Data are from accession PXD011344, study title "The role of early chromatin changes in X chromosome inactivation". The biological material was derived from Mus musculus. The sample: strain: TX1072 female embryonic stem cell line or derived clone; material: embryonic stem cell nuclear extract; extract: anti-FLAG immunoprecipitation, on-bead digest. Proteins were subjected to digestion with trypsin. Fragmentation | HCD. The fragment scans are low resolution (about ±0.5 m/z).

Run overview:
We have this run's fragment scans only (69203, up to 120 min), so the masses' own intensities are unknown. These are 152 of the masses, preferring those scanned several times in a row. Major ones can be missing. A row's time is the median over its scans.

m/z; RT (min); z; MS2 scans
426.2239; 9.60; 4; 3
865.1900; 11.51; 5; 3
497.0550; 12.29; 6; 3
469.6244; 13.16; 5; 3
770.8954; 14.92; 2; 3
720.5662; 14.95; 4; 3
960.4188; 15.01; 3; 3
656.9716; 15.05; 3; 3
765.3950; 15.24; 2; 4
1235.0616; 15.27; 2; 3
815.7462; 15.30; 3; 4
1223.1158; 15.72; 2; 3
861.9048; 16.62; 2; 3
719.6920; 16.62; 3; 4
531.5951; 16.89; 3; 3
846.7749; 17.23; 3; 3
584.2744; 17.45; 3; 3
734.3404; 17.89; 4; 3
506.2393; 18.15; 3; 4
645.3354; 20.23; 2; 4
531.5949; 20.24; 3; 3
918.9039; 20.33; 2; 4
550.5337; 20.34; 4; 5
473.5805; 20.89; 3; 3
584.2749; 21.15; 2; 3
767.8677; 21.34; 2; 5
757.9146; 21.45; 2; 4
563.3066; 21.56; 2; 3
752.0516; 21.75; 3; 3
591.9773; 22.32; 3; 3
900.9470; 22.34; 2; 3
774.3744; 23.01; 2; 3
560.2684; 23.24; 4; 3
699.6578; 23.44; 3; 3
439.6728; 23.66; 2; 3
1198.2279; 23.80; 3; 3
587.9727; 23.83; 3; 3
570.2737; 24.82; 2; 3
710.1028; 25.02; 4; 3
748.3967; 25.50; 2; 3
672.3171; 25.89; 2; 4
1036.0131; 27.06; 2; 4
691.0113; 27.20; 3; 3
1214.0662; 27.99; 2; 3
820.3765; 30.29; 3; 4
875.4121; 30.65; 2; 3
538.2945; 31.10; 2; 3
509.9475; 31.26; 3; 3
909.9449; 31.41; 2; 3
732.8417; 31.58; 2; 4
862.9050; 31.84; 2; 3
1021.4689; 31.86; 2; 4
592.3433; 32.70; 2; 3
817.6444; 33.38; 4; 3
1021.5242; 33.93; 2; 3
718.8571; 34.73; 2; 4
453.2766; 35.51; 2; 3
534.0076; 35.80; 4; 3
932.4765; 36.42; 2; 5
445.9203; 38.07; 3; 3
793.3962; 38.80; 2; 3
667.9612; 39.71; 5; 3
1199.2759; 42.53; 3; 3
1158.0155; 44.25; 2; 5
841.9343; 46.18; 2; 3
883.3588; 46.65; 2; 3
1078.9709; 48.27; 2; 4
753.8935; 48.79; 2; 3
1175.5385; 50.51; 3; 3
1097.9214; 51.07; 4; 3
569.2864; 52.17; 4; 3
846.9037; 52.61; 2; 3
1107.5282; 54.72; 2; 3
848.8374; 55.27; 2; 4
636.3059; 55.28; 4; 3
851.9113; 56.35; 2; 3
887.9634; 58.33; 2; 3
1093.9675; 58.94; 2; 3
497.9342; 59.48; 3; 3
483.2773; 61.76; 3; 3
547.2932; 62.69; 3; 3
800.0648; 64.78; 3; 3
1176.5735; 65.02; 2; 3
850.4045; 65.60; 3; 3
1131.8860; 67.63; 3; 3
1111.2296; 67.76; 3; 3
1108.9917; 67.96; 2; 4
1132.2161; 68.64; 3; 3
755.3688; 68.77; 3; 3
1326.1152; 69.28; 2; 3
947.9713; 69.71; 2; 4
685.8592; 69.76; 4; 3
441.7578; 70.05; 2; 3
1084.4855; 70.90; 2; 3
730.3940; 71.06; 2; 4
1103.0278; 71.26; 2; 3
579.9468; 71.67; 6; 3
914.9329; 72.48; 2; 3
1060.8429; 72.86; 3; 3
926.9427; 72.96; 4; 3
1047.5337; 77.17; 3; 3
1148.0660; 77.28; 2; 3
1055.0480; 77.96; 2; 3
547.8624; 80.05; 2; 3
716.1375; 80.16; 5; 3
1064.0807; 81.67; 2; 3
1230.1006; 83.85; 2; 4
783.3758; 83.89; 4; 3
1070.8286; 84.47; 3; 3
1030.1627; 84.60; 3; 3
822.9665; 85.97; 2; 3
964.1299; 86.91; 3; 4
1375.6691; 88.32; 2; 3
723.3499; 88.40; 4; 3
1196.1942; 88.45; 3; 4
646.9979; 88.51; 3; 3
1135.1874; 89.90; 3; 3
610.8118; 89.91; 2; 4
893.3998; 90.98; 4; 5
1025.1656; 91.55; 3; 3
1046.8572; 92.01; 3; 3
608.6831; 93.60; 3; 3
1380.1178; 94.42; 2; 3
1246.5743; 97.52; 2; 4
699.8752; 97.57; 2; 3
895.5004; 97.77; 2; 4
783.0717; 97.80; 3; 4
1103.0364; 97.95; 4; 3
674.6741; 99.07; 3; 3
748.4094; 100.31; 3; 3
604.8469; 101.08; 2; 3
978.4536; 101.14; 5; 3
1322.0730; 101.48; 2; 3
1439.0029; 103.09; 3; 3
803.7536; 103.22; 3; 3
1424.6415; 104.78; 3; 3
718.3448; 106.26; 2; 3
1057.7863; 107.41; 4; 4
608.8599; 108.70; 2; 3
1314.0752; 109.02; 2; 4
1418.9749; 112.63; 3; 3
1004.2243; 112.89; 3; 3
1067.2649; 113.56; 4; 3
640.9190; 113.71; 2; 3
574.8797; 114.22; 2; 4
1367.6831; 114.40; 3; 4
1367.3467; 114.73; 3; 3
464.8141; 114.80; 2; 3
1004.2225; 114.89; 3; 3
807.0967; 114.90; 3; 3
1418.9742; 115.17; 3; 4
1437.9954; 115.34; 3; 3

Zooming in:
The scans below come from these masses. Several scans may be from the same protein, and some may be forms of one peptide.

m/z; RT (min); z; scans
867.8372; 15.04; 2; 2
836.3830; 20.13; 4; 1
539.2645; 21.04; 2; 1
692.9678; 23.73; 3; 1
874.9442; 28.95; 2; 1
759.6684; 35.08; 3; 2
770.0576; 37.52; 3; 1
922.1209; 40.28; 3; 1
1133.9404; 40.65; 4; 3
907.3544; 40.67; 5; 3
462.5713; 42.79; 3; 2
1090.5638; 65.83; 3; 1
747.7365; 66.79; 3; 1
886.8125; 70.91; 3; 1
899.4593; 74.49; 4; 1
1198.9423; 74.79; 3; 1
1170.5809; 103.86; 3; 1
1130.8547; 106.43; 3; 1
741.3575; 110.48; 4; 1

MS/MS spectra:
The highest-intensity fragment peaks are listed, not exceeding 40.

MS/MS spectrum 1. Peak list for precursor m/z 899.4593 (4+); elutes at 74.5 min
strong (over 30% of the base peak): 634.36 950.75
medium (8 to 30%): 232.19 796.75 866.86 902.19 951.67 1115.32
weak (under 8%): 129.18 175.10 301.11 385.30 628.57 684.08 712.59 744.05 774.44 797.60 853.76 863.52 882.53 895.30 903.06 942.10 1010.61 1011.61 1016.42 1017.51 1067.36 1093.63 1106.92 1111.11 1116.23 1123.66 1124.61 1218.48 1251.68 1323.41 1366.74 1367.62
Best match: NSVQPSHLFIQDPTMPPNPAPNPLTQLEEARR
Assignment confidence: very likely, 90%
Not ruled out: none found
Protein: Axin-1 (Axin1, O35625)
Fragment assignments:
| m/z | ion |
|---|---|
| 175.10 | y1 +R |
| 712.59 | y12^2+ |
| 796.75 | y14^2+ +PA |
| 853.76 | y15^2+ +N |
| 902.19 | y16^2+ +P |
| 950.75 | y17^2+ +P |
| 634.36 | y17^3+ |
| 1016.42 | y18^2+ +M |
| 1115.32 | y20^2+ +PT |
| 744.05 | y20^3+ |
| 301.11 | b3 +NSV |
| 863.52 | b8 |
| 1010.61 | b9 +F |
| 1123.66 | b10 +I |
| 1251.68 | b11 +Q |
| 684.08 | b12^2+ +D |
| 385.30 | y3-NH3 |
| 895.30 | precursor-H2O^4+ |
| 1124.61 | b10 iso1 |

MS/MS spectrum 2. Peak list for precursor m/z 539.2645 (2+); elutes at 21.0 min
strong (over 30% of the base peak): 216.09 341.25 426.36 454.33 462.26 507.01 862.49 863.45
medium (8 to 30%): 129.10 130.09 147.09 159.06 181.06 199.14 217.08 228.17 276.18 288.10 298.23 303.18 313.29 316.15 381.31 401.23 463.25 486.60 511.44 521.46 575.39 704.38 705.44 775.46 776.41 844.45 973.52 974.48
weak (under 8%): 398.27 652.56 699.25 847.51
Best match: SQSAEIWEK
Assignment confidence: near certain, 99%
Not ruled out: none found
Protein: Arginine/serine-rich coiled-coil protein 2 (Rsrc2, A2RTL5)
Fragment assignments:
| m/z | ion |
|---|---|
| 147.09 | y1 +K |
| 276.18 | y2 +E |
| 462.26 | y3 +W |
| 575.39 | y4 +I |
| 288.10 | y4^2+ |
| 704.38 | y5 +E |
| 775.46 | y6 +A |
| 862.49 | y7 +S |
| 216.09 | b2 +SQ |
| 303.18 | b3 +S |
| 129.10 | y1-H2O |
| 844.45 | y7-H2O |
| 973.52 | y8-NH3 |
| 199.14 | b2-NH3 |
| 159.06 | Imm-W |
| 463.25 | y3 iso1 |
| 776.41 | y6 iso1 |
| 863.45 | y7 iso1 |
| 974.48 | y8-NH3 iso1 |

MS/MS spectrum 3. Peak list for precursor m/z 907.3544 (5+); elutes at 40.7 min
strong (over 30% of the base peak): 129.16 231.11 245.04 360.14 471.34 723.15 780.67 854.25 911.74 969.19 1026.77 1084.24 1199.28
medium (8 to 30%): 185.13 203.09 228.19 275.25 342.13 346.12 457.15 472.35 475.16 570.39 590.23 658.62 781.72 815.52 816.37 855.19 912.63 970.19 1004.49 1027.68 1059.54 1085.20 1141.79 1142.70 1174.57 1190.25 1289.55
Best match: VKLDEDDEDDDEDDEDDEDDDDDDFDEEETEEKVPVKK
Assignment confidence: near certain, 99%
Not ruled out: none found
Protein: Nucleophosmin (Npm1, Q61937)
Fragment assignments:
| m/z | ion |
|---|---|
| 275.25 | y2 +KK |
| 471.34 | y4 +PV |
| 570.39 | y5 +V |
| 658.62 | y11^2+ |
| 723.15 | y12^2+ +E |
| 780.67 | y13^2+ +D |
| 854.25 | y14^2+ +F |
| 911.74 | y15^2+ +D |
| 969.19 | y16^2+ +D |
| 1026.77 | y17^2+ +D |
| 1084.24 | y18^2+ +D |
| 1141.79 | y19^2+ +D |
| 1199.28 | y20^2+ +D |
| 228.19 | b2 +VK |
| 815.52 | b7 |
| 1059.54 | b9 +ED |
| 1174.57 | b10 +D |
| 1289.55 | b11 +D |
| 1004.49 | b17^2+ |
| 129.16 | y1-H2O |
| 1190.25 | y20-H2O^2+ |
| 472.35 | y4 iso1 |

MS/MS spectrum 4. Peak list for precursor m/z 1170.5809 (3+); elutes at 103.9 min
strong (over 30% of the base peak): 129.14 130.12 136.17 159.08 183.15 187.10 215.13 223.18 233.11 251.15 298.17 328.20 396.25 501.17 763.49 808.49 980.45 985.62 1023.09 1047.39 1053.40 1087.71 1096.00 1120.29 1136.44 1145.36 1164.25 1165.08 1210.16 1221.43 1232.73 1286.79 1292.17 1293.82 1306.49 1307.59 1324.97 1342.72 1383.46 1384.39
Best match: HLYTLDGGDIINALCFSPNRYWLCAATGPSIK
Assignment confidence: toss-up, 60%
Not ruled out: none found
Protein: Small ribosomal subunit protein RACK1 (Rack1, P68040), if the peptide is right
Fragment assignments:
| m/z | ion |
|---|---|
| 501.17 | y5 |
| 1384.39 | y26^2+ |
| 1023.09 | b19^2+ |
| 223.18 | a2 |
| 251.15 | b2 or y5^2+ |
| 1383.46 | b24^2+ or b13 |
| 136.17 | Imm-Y |
| 159.08 | Imm-W |

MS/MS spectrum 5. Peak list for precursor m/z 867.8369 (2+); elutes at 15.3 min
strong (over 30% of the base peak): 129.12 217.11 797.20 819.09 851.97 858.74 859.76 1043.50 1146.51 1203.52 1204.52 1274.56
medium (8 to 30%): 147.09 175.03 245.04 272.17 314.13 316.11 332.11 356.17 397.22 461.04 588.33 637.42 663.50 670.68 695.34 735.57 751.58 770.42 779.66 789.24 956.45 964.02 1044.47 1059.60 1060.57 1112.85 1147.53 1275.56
Best match: SEDEAGCSSVDEESYK
Assignment confidence: near certain, 99%
Not ruled out: none found
Protein: Arginine/serine-rich coiled-coil protein 2 (Rsrc2, A2RTL5)
Fragment assignments:
| m/z | ion |
|---|---|
| 147.09 | y1 +K |
| 397.22 | y3 +SY |
| 770.42 | y6 +DEE |
| 956.45 | y8 +SV |
| 1043.50 | y9 +S |
| 1146.51 | y10 +C |
| 1203.52 | y11 +G |
| 1274.56 | y12 +A |
| 217.11 | b2 +SE |
| 332.11 | b3 +D |
| 461.04 | b4 +E |
| 129.12 | y1-H2O |
| 314.13 | b3-H2O |
| 858.74 | precursor-H2O^2+ |
| 1044.47 | y9 iso1 |
| 1147.53 | y10 iso1 |
| 1204.52 | y11 iso1 |
| 1275.56 | y12 iso1 |

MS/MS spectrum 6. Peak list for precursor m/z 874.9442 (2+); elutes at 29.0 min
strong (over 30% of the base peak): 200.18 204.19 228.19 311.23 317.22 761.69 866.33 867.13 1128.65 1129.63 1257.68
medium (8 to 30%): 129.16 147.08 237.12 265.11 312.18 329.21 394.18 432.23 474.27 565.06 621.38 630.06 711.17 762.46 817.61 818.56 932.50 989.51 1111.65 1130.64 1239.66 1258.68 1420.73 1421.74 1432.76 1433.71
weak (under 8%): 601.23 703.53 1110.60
Best match: Y(ph)ALFKNPQNYLLGK
Assignment confidence: long shot, 30%
Not ruled out: none found
Protein: Ras association (RalGDS/AF-6) and pleckstrin homology domains 1 (Raph1, F2Z3U3), if the peptide is right
Fragment assignments:
| m/z | ion |
|---|---|
| 147.08 | y1 +K |
| 204.19 | y2 +G |
| 317.22 | y3 +L |
| 932.50 | y8 |
| 703.53 | b5 |
| 817.61 | b6 +N |
| 1432.76 | b11 |
| 129.16 | y1-H2O |
| 866.33 | precursor-H2O^2+ |
| 1433.71 | b11 iso1 |

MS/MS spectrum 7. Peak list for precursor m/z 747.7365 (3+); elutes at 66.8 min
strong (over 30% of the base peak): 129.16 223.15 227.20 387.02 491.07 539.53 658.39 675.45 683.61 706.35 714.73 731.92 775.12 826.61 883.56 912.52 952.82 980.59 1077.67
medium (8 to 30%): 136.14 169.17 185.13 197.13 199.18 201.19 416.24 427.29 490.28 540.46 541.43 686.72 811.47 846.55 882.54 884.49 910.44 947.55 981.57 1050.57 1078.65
Best match: QIASQFPPPPTPPPVDSQPLK
Assignment confidence: very likely, 90%
Not ruled out: none found
Protein: Ras association (RalGDS/AF-6) and pleckstrin homology domains 1 (Raph1, F2Z3U3)
Fragment assignments:
| m/z | ion |
|---|---|
| 883.56 | y8 |
| 980.59 | y9 +P |
| 491.07 | y9^2+ |
| 1077.67 | y10 +P |
| 539.53 | y10^2+ |
| 686.72 | y13^2+ +PPT |
| 675.45 | b6 |
| 129.16 | y1-H2O |
| 658.39 | b6-NH3 |
| 826.61 | b16-H2O^2+ |
| 884.49 | y8 iso1 |
| 981.57 | y9 iso1 |
| 1078.65 | y10 iso1 |

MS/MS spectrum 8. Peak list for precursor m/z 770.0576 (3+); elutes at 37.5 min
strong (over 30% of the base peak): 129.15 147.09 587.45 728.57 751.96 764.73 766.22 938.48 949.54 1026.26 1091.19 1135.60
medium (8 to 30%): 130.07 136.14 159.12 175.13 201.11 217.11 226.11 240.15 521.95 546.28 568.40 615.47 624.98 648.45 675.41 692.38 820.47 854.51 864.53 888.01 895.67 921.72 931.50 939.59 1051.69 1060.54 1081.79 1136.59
Best match: KEGDKSQSAEIWEKLNFGNK
Assignment confidence: near certain, 99%
Not ruled out: none found
Protein: Arginine/serine-rich coiled-coil protein 2 (Rsrc2, A2RTL5)
Fragment assignments:
| m/z | ion |
|---|---|
| 147.09 | y1 +K |
| 692.38 | y6 |
| 820.47 | y7 +K |
| 949.54 | y8 +E |
| 1135.60 | y9 +W |
| 568.40 | y9^2+ |
| 624.98 | y10^2+ +I |
| 1026.26 | y18^2+ |
| 931.50 | b9 |
| 1060.54 | b10 +E |
| 587.45 | b11^2+ +I |
| 615.47 | b16^3+ |
| 129.15 | y1-H2O |
| 675.41 | y6-NH3 |
| 240.15 | b2-H2O |
| 521.95 | b10-H2O^2+ |
| 1081.79 | b19^2+ or y19-H2O^2+ |
| 159.12 | Imm-W |
| 1136.59 | y9 iso1 |

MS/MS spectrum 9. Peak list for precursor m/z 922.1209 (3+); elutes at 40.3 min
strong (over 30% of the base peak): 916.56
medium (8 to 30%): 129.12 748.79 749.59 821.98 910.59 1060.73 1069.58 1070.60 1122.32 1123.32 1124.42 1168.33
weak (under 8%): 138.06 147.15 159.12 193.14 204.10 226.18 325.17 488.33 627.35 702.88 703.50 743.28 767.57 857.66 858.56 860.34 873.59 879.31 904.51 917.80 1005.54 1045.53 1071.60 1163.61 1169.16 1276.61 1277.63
Best match: EGDKSQSAEIWEKLNFGNKDQNVK
Assignment confidence: near certain, 99%
Not ruled out: none found
Protein: Arginine/serine-rich coiled-coil protein 2 (Rsrc2, A2RTL5)
Fragment assignments:
| m/z | ion |
|---|---|
| 147.15 | y1 +K |
| 488.33 | y4 +QNV |
| 1163.61 | y10 |
| 1276.61 | y11 +L |
| 702.88 | y12^2+ +K |
| 767.57 | y13^2+ +E |
| 1060.73 | y18^2+ |
| 1168.33 | y20^2+ +SQ |
| 821.98 | y21^3+ +K |
| 879.31 | y23^3+ +GD |
| 1045.53 | b10 |
| 129.12 | y1-H2O |
| 627.35 | b6-H2O |
| 1277.63 | y11 iso1 |

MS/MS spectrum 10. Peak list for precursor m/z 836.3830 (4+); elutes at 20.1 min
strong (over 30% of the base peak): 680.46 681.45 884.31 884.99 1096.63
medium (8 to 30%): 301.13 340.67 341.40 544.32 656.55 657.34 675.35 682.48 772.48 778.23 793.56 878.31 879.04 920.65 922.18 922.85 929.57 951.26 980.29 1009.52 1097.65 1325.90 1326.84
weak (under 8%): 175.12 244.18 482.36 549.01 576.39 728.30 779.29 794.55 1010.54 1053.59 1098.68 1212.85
Best match: SGSSSSSIPESQSNHSNQSDSGVSDTLPTGHIR
Assignment confidence: very likely, 90%
Not ruled out: none found
Protein: Ras association (RalGDS/AF-6) and pleckstrin homology domains 1 (Raph1, F2Z3U3)
Fragment assignments:
| m/z | ion |
|---|---|
| 175.12 | y1 +R |
| 482.36 | y4 +GHI |
| 680.46 | y6 +PT |
| 340.67 | y6^2+ |
| 793.56 | y7 +L |
| 1009.52 | y9 +DT |
| 1096.63 | y10 +S |
| 549.01 | y10^2+ |
| 1212.85 | y23^2+ |
| 1325.90 | y25^2+ +PE |
| 884.31 | y25^3+ |
| 922.18 | y26^3+ +I |
| 951.26 | y27^3+ +S |
| 980.29 | y28^3+ +S |
| 301.13 | b4-H2O |
| 675.35 | b8-H2O |
| 772.48 | b9-H2O |
| 681.45 | y6 iso1 |
| 794.55 | y7 iso1 |
| 1010.54 | y9 iso1 |
| 1097.65 | y10 iso1 |

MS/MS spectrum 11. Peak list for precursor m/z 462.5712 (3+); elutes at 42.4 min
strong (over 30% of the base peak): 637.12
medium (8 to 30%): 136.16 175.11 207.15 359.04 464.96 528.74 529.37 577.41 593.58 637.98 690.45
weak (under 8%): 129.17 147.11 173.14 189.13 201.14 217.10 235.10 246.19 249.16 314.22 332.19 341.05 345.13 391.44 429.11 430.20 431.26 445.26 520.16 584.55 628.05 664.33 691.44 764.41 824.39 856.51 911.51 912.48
Best match: ISEQFSAMFR(me)R
Assignment confidence: very likely, 85%
Not ruled out: ISEQFSAMFRR(me) (long shot, 10%)
Localization is not certain.
Protein: Tubulin beta-6 chain (Tubb6, Q922F4)
Fragment assignments (top candidate):
| m/z | ion |
|---|---|
| 175.11 | y1 +R |
| 345.13 | y2 +R(me) |
| 391.44 | y6^2+ |
| 464.96 | y7^2+ +F |
| 528.74 | y8^2+ +Q |
| 593.58 | y9^2+ +E |
| 637.12 | y10^2+ +S |
| 201.14 | b2 +IS |
| 764.41 | y6-NH3 |

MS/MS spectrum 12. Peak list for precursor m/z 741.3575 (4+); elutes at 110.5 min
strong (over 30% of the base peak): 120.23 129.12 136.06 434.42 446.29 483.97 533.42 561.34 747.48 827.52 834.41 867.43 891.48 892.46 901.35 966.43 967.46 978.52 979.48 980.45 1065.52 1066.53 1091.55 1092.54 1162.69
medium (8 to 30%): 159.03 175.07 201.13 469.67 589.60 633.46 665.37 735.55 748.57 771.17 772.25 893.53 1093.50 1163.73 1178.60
Best match: GHSHFVSDVVISSDGQFALSGSWDGTLR via the M+1 peak
Assignment confidence: likely, 65%
Not ruled out: GHSHFVSDVVISSDGQ(deam)FALSGSWDGTLR (long shot, 20%)
The 1 Da shift has two readings: isotope or deamidation.
Protein: Small ribosomal subunit protein RACK1 (Rack1, P68040)
Fragment assignments (top candidate):
| m/z | ion |
|---|---|
| 175.07 | y1 +R |
| 446.29 | y4 +GTL |
| 561.34 | y5 +D |
| 747.48 | y6 +W |
| 834.41 | y7 +S |
| 891.48 | y8 +G |
| 978.52 | y9 +S |
| 1091.55 | y10 +L |
| 1162.69 | y11 +A |
| 665.37 | b6 |
| 867.43 | b8 +SD |
| 434.42 | b8^2+ |
| 966.43 | b9 +V |
| 483.97 | b9^2+ |
| 1065.52 | b10 +V |
| 533.42 | b10^2+ |
| 1178.60 | b11 +I |
| 633.46 | b12^2+ +S |
| 201.13 | b4-H2O^2+ |
| 120.23 | Imm-F |
| 159.03 | Imm-W |
| 748.57 | y6 iso1 |
| 967.46 | b9 iso1 |
| 979.48 | y9 iso1 |
| 1066.53 | b10 iso1 |
| 1092.54 | y10 iso1 |
| 1163.73 | y11 iso1 |

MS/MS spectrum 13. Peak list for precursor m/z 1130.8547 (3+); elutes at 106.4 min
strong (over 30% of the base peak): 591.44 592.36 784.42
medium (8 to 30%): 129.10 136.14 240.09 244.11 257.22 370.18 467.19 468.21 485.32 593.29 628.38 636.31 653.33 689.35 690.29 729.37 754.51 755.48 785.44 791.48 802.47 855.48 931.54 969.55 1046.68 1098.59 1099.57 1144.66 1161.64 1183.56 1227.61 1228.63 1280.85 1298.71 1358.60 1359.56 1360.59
Best match: QQIDPAMFDQAQTEIQSTMEENTYPSFLK
Assignment confidence: near certain, 99%
Not ruled out: none found
Protein: Axin-1 (Axin1, O35625)
Fragment assignments:
| m/z | ion |
|---|---|
| 591.44 | y5 |
| 754.51 | y6 +Y |
| 855.48 | y7 +T |
| 969.55 | y8 +N |
| 1098.59 | y9 +E |
| 1227.61 | y10 +E |
| 1358.60 | y11 +M |
| 257.22 | b2 +QQ |
| 370.18 | b3 +I |
| 485.32 | b4 +D |
| 653.33 | b6 +PA |
| 784.42 | b7 +M |
| 931.54 | b8 +F |
| 802.47 | b14^2+ |
| 240.09 | b2-NH3 |
| 467.19 | b4-H2O |
| 636.31 | b6-NH3 |
| 1228.63 | b11-NH3 |
| 129.10 | y1-H2O or b2^2+ |
| 136.14 | Imm-Y |
| 592.36 | y5 iso1 |
| 785.44 | b7 iso1 |
| 1099.57 | y9 iso1 |
| 1359.56 | y11 iso1 |

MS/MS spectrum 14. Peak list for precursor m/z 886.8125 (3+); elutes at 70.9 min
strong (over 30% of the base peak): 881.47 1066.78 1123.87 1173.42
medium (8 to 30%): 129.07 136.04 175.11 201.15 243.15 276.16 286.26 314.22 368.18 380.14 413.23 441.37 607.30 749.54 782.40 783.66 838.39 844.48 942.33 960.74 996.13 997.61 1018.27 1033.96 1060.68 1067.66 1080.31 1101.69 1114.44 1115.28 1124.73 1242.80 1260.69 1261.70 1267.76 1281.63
Best match: GANAVNPDKLLVITVATAETEGYRR
Assignment confidence: very likely, 90%
Not ruled out: none found
Protein: Multifunctional procollagen lysine hydroxylase and glycosyltransferase LH3 (Plod3, Q9R0E1)
Fragment assignments:
| m/z | ion |
|---|---|
| 175.11 | y1 +R |
| 276.16 | y4^2+ +GYR |
| 783.66 | y14^2+ |
| 960.74 | y17^2+ +KLL |
| 1018.27 | y18^2+ +D |
| 1066.78 | y19^2+ +P |
| 1123.87 | y20^2+ +N |
| 749.54 | y20^3+ |
| 1173.42 | y21^2+ +V |
| 844.48 | y23^3+ +NA |
| 129.07 | b2 +GA |
| 243.15 | b3 +N |
| 413.23 | b5 +AV |
| 1242.80 | b24^2+ |
| 607.30 | b7-NH3 |
| 314.22 | b4 or y2-NH3 |
| 136.04 | Imm-Y |

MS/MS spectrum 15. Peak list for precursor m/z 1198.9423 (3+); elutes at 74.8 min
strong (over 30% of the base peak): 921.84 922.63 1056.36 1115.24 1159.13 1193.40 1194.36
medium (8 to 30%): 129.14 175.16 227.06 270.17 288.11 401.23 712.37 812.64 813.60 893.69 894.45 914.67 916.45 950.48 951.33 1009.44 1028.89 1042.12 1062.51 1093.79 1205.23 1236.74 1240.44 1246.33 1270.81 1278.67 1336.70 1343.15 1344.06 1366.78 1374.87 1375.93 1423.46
The same neutral mass as scan 1, in a different charge state and at about the same time. Recurring here: scan 1's y1, y12^2+, y17^2+ and y20^2+.
Best match: NSVQPSHLFIQDPTMPPNPAPNPLTQLEEARR
Assignment confidence: toss-up, 60%
Not ruled out: none found
Protein: Axin-1 (Axin1, O35625), if the peptide is right
Fragment assignments:
| m/z | ion |
|---|---|
| 175.16 | y1 +R |
| 712.37 | y12^2+ |
| 950.48 | y17^2+ |
| 1115.24 | y20^2+ +PTM |
| 1236.74 | y22^2+ +QD |
| 1423.46 | y25^2+ +LFI |
| 1056.36 | y28^3+ +PSH |
| 1240.44 | b23^2+ |
| 1042.12 | b19-H2O^2+ |
| 401.23 | a4 |
| 1366.78 | y24^2+ or b12 |

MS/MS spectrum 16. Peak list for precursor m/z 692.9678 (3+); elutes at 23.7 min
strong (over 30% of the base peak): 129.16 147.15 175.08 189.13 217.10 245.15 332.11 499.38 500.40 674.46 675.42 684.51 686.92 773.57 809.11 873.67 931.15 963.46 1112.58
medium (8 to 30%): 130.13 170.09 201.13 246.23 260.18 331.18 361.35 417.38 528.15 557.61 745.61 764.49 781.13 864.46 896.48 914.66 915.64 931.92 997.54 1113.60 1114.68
Against scan 5, this peptide measures about 342.22 Da heavier. Shared peaks include that scan's b2, b3 and y1. Moved by the same mass: scan 5's y6 to 1112.58 (y9 here).
Best match: SEDEAGCSSVDEESYKTLK
Assignment confidence: near certain, 99%
Not ruled out: none found
Protein: Arginine/serine-rich coiled-coil protein 2 (Rsrc2, A2RTL5)
Fragment assignments:
| m/z | ion |
|---|---|
| 147.15 | y1 +K |
| 260.18 | y2 +L |
| 361.35 | y3 +T |
| 245.15 | y4^2+ +K |
| 997.54 | y8 |
| 499.38 | y8^2+ |
| 1112.58 | y9 +D |
| 773.57 | y14^2+ |
| 809.11 | y15^2+ +A |
| 873.67 | y16^2+ +E |
| 931.15 | y17^2+ +D |
| 217.10 | b2 +SE |
| 332.11 | b3 +D |
| 129.16 | y1-H2O |
| 764.49 | y14-H2O^2+ |
| 864.46 | y16-H2O^2+ |
| 189.13 | a2 |
| 686.92 | precursor-H2O^3+ |
| 1113.60 | y9 iso1 |

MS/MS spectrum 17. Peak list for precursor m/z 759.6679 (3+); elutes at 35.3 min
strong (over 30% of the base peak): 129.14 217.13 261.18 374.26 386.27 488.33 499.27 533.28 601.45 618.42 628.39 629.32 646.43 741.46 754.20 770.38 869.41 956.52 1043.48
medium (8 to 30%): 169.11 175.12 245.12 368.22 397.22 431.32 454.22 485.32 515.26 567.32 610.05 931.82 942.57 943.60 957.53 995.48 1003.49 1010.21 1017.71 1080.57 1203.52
Against scan 5, the neutral mass is about 542.32 Da heavier. Shared peaks include scan 5's y3, y6, y8, y9 and y11. Shifted by that mass: scan 5's b4 to 1003.49 (b9 here).
Best match: LMGIKSEDEAGCSSVDEESYK
Assignment confidence: very likely, 90%
Not ruled out: none found
Protein: Arginine/serine-rich coiled-coil protein 2 (Rsrc2, A2RTL5)
Fragment assignments:
| m/z | ion |
|---|---|
| 397.22 | y3 +SYK |
| 770.38 | y6 +DEE |
| 869.41 | y7 +V |
| 956.52 | y8 +S |
| 1043.48 | y9 +S |
| 1203.52 | y11 +GC |
| 245.12 | b2 +LM |
| 1003.49 | b9 |
| 129.14 | y1-H2O |
| 741.46 | b7-H2O |
| 217.13 | a2 |
| 515.26 | a5 |
| 931.82 | y17^2+ or b18-H2O^2+ |
| 957.53 | y8 iso1 |

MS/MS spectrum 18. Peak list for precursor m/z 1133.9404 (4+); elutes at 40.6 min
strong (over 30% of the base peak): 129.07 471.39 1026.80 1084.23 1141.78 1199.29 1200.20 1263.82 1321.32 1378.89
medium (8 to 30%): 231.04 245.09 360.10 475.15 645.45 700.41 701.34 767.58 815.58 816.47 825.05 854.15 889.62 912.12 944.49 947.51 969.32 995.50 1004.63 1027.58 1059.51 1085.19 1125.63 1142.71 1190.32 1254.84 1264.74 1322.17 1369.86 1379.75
The same neutral mass as scan 3, in a different charge state and at about the same time. The peaks in common include scan 3's b17^2+, y4, y14^2+, y16^2+, y17^2+, y18^2+, y19^2+ and y20^2+.
Best match: VKLDEDDEDDDEDDEDDEDDDDDDFDEEETEEKVPVKK
Assignment confidence: very likely, 90%
Not ruled out: none found
Protein: Nucleophosmin (Npm1, Q61937)
Fragment assignments:
| m/z | ion |
|---|---|
| 471.39 | y4 |
| 854.15 | y14^2+ |
| 969.32 | y16^2+ +DD |
| 1026.80 | y17^2+ +D |
| 1084.23 | y18^2+ +D |
| 1141.78 | y19^2+ +D |
| 1199.29 | y20^2+ +D |
| 1263.82 | y21^2+ +E |
| 1321.32 | y22^2+ +D |
| 1378.89 | y23^2+ +D |
| 700.41 | b6 |
| 815.58 | b7 +D |
| 944.49 | b8 +E |
| 1059.51 | b9 +D |
| 645.45 | b11^2+ +DD |
| 767.58 | b13^2+ +ED |
| 825.05 | b14^2+ +D |
| 889.62 | b15^2+ +E |
| 1004.63 | b17^2+ +DD |
| 129.07 | y1-H2O |
| 1190.32 | y20-H2O^2+ |
| 1254.84 | y21-H2O^2+ |
| 1369.86 | y23-H2O^2+ |

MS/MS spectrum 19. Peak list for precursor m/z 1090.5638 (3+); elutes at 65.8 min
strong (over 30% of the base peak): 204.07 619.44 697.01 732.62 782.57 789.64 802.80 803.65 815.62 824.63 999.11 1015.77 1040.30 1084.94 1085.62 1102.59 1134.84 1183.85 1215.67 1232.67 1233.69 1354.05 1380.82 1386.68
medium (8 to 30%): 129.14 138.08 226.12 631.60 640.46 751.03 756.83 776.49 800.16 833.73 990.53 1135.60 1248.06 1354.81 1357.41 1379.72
Best match: GTLKGHNGWVTQIATTPQFPDMILSASRDK
Assignment confidence: very likely, 90%
Not ruled out: none found
Protein: Small ribosomal subunit protein RACK1 (Rack1, P68040)
Fragment assignments:
| m/z | ion |
|---|---|
| 776.49 | y7 |
| 1232.67 | y11 |
| 1379.72 | y12 +F |
| 640.46 | b12^2+ |
| 697.01 | b13^2+ +I |
| 732.62 | b14^2+ +A |
| 833.73 | b16^2+ +TT |
| 751.03 | b21^3+ |
| 1248.06 | b23^2+ +MI |
| 129.14 | y1-H2O |
| 824.63 | b16-H2O^2+ |
| 1084.94 | precursor-H2O^3+ |
| 1233.69 | y11 iso1 |

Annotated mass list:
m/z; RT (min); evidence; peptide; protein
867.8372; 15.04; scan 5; SEDEAGCSSVDEESYK; Rsrc2
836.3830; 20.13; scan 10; SGSSSSSIPESQSNHSNQSDSGVSDTLPTGHIR; Raph1
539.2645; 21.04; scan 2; SQSAEIWEK; Rsrc2
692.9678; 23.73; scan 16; SEDEAGCSSVDEESYKTLK; Rsrc2
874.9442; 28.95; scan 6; Y(ph)ALFKNPQNYLLGK (only a guess); Raph1, if the peptide is right
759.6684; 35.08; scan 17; LMGIKSEDEAGCSSVDEESYK; Rsrc2
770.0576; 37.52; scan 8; KEGDKSQSAEIWEKLNFGNK; Rsrc2
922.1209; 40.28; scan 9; EGDKSQSAEIWEKLNFGNKDQNVK; Rsrc2
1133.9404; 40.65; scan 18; VKLDEDDEDDDEDDEDDEDDDDDDFDEEETEEKVPVKK; Npm1
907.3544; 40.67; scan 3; VKLDEDDEDDDEDDEDDEDDDDDDFDEEETEEKVPVKK; Npm1
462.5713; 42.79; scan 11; ISEQFSAMFR(me)R (site uncertain); Tubb6
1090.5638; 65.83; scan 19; GTLKGHNGWVTQIATTPQFPDMILSASRDK; Rack1
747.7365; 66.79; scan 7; QIASQFPPPPTPPPVDSQPLK; Raph1
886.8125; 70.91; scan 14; GANAVNPDKLLVITVATAETEGYRR; Plod3
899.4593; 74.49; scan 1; NSVQPSHLFIQDPTMPPNPAPNPLTQLEEARR; Axin1
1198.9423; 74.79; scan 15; NSVQPSHLFIQDPTMPPNPAPNPLTQLEEARR (uncertain); Axin1, if the peptide is right
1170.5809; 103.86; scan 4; HLYTLDGGDIINALCFSPNRYWLCAATGPSIK (uncertain); Rack1, if the peptide is right
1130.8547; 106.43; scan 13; QQIDPAMFDQAQTEIQSTMEENTYPSFLK; Axin1
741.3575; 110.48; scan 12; GHSHFVSDVVISSDGQFALSGSWDGTLR via the M+1 peak (uncertain); Rack1

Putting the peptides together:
- Scans 1 and 13: 2 peptides of Axin-1 (Axin1, O35625). These scans cover residues 175-203 and 682-713 of its 863 residues. Scan 15 may belong here too.
- Scans 2, 5, 8, 9, 16 and 17: 6 peptides of Arginine/serine-rich coiled-coil protein 2 (Rsrc2, A2RTL5). These scans cover residues 285-309 and 313-336 of its 376 residues.
- Scans 7 and 10: 2 peptides of Ras association (RalGDS/AF-6) and pleckstrin homology domains 1 (Raph1, F2Z3U3). These scans cover residues 537-569 and 869-889 of its 1266 residues. Scan 6 may belong here too.
- Scans 12 and 19: 2 peptides of Small ribosomal subunit protein RACK1 (Rack1, P68040). These scans cover residues 9-38 and 61-88 of its 317 residues. Scan 4 may belong here too.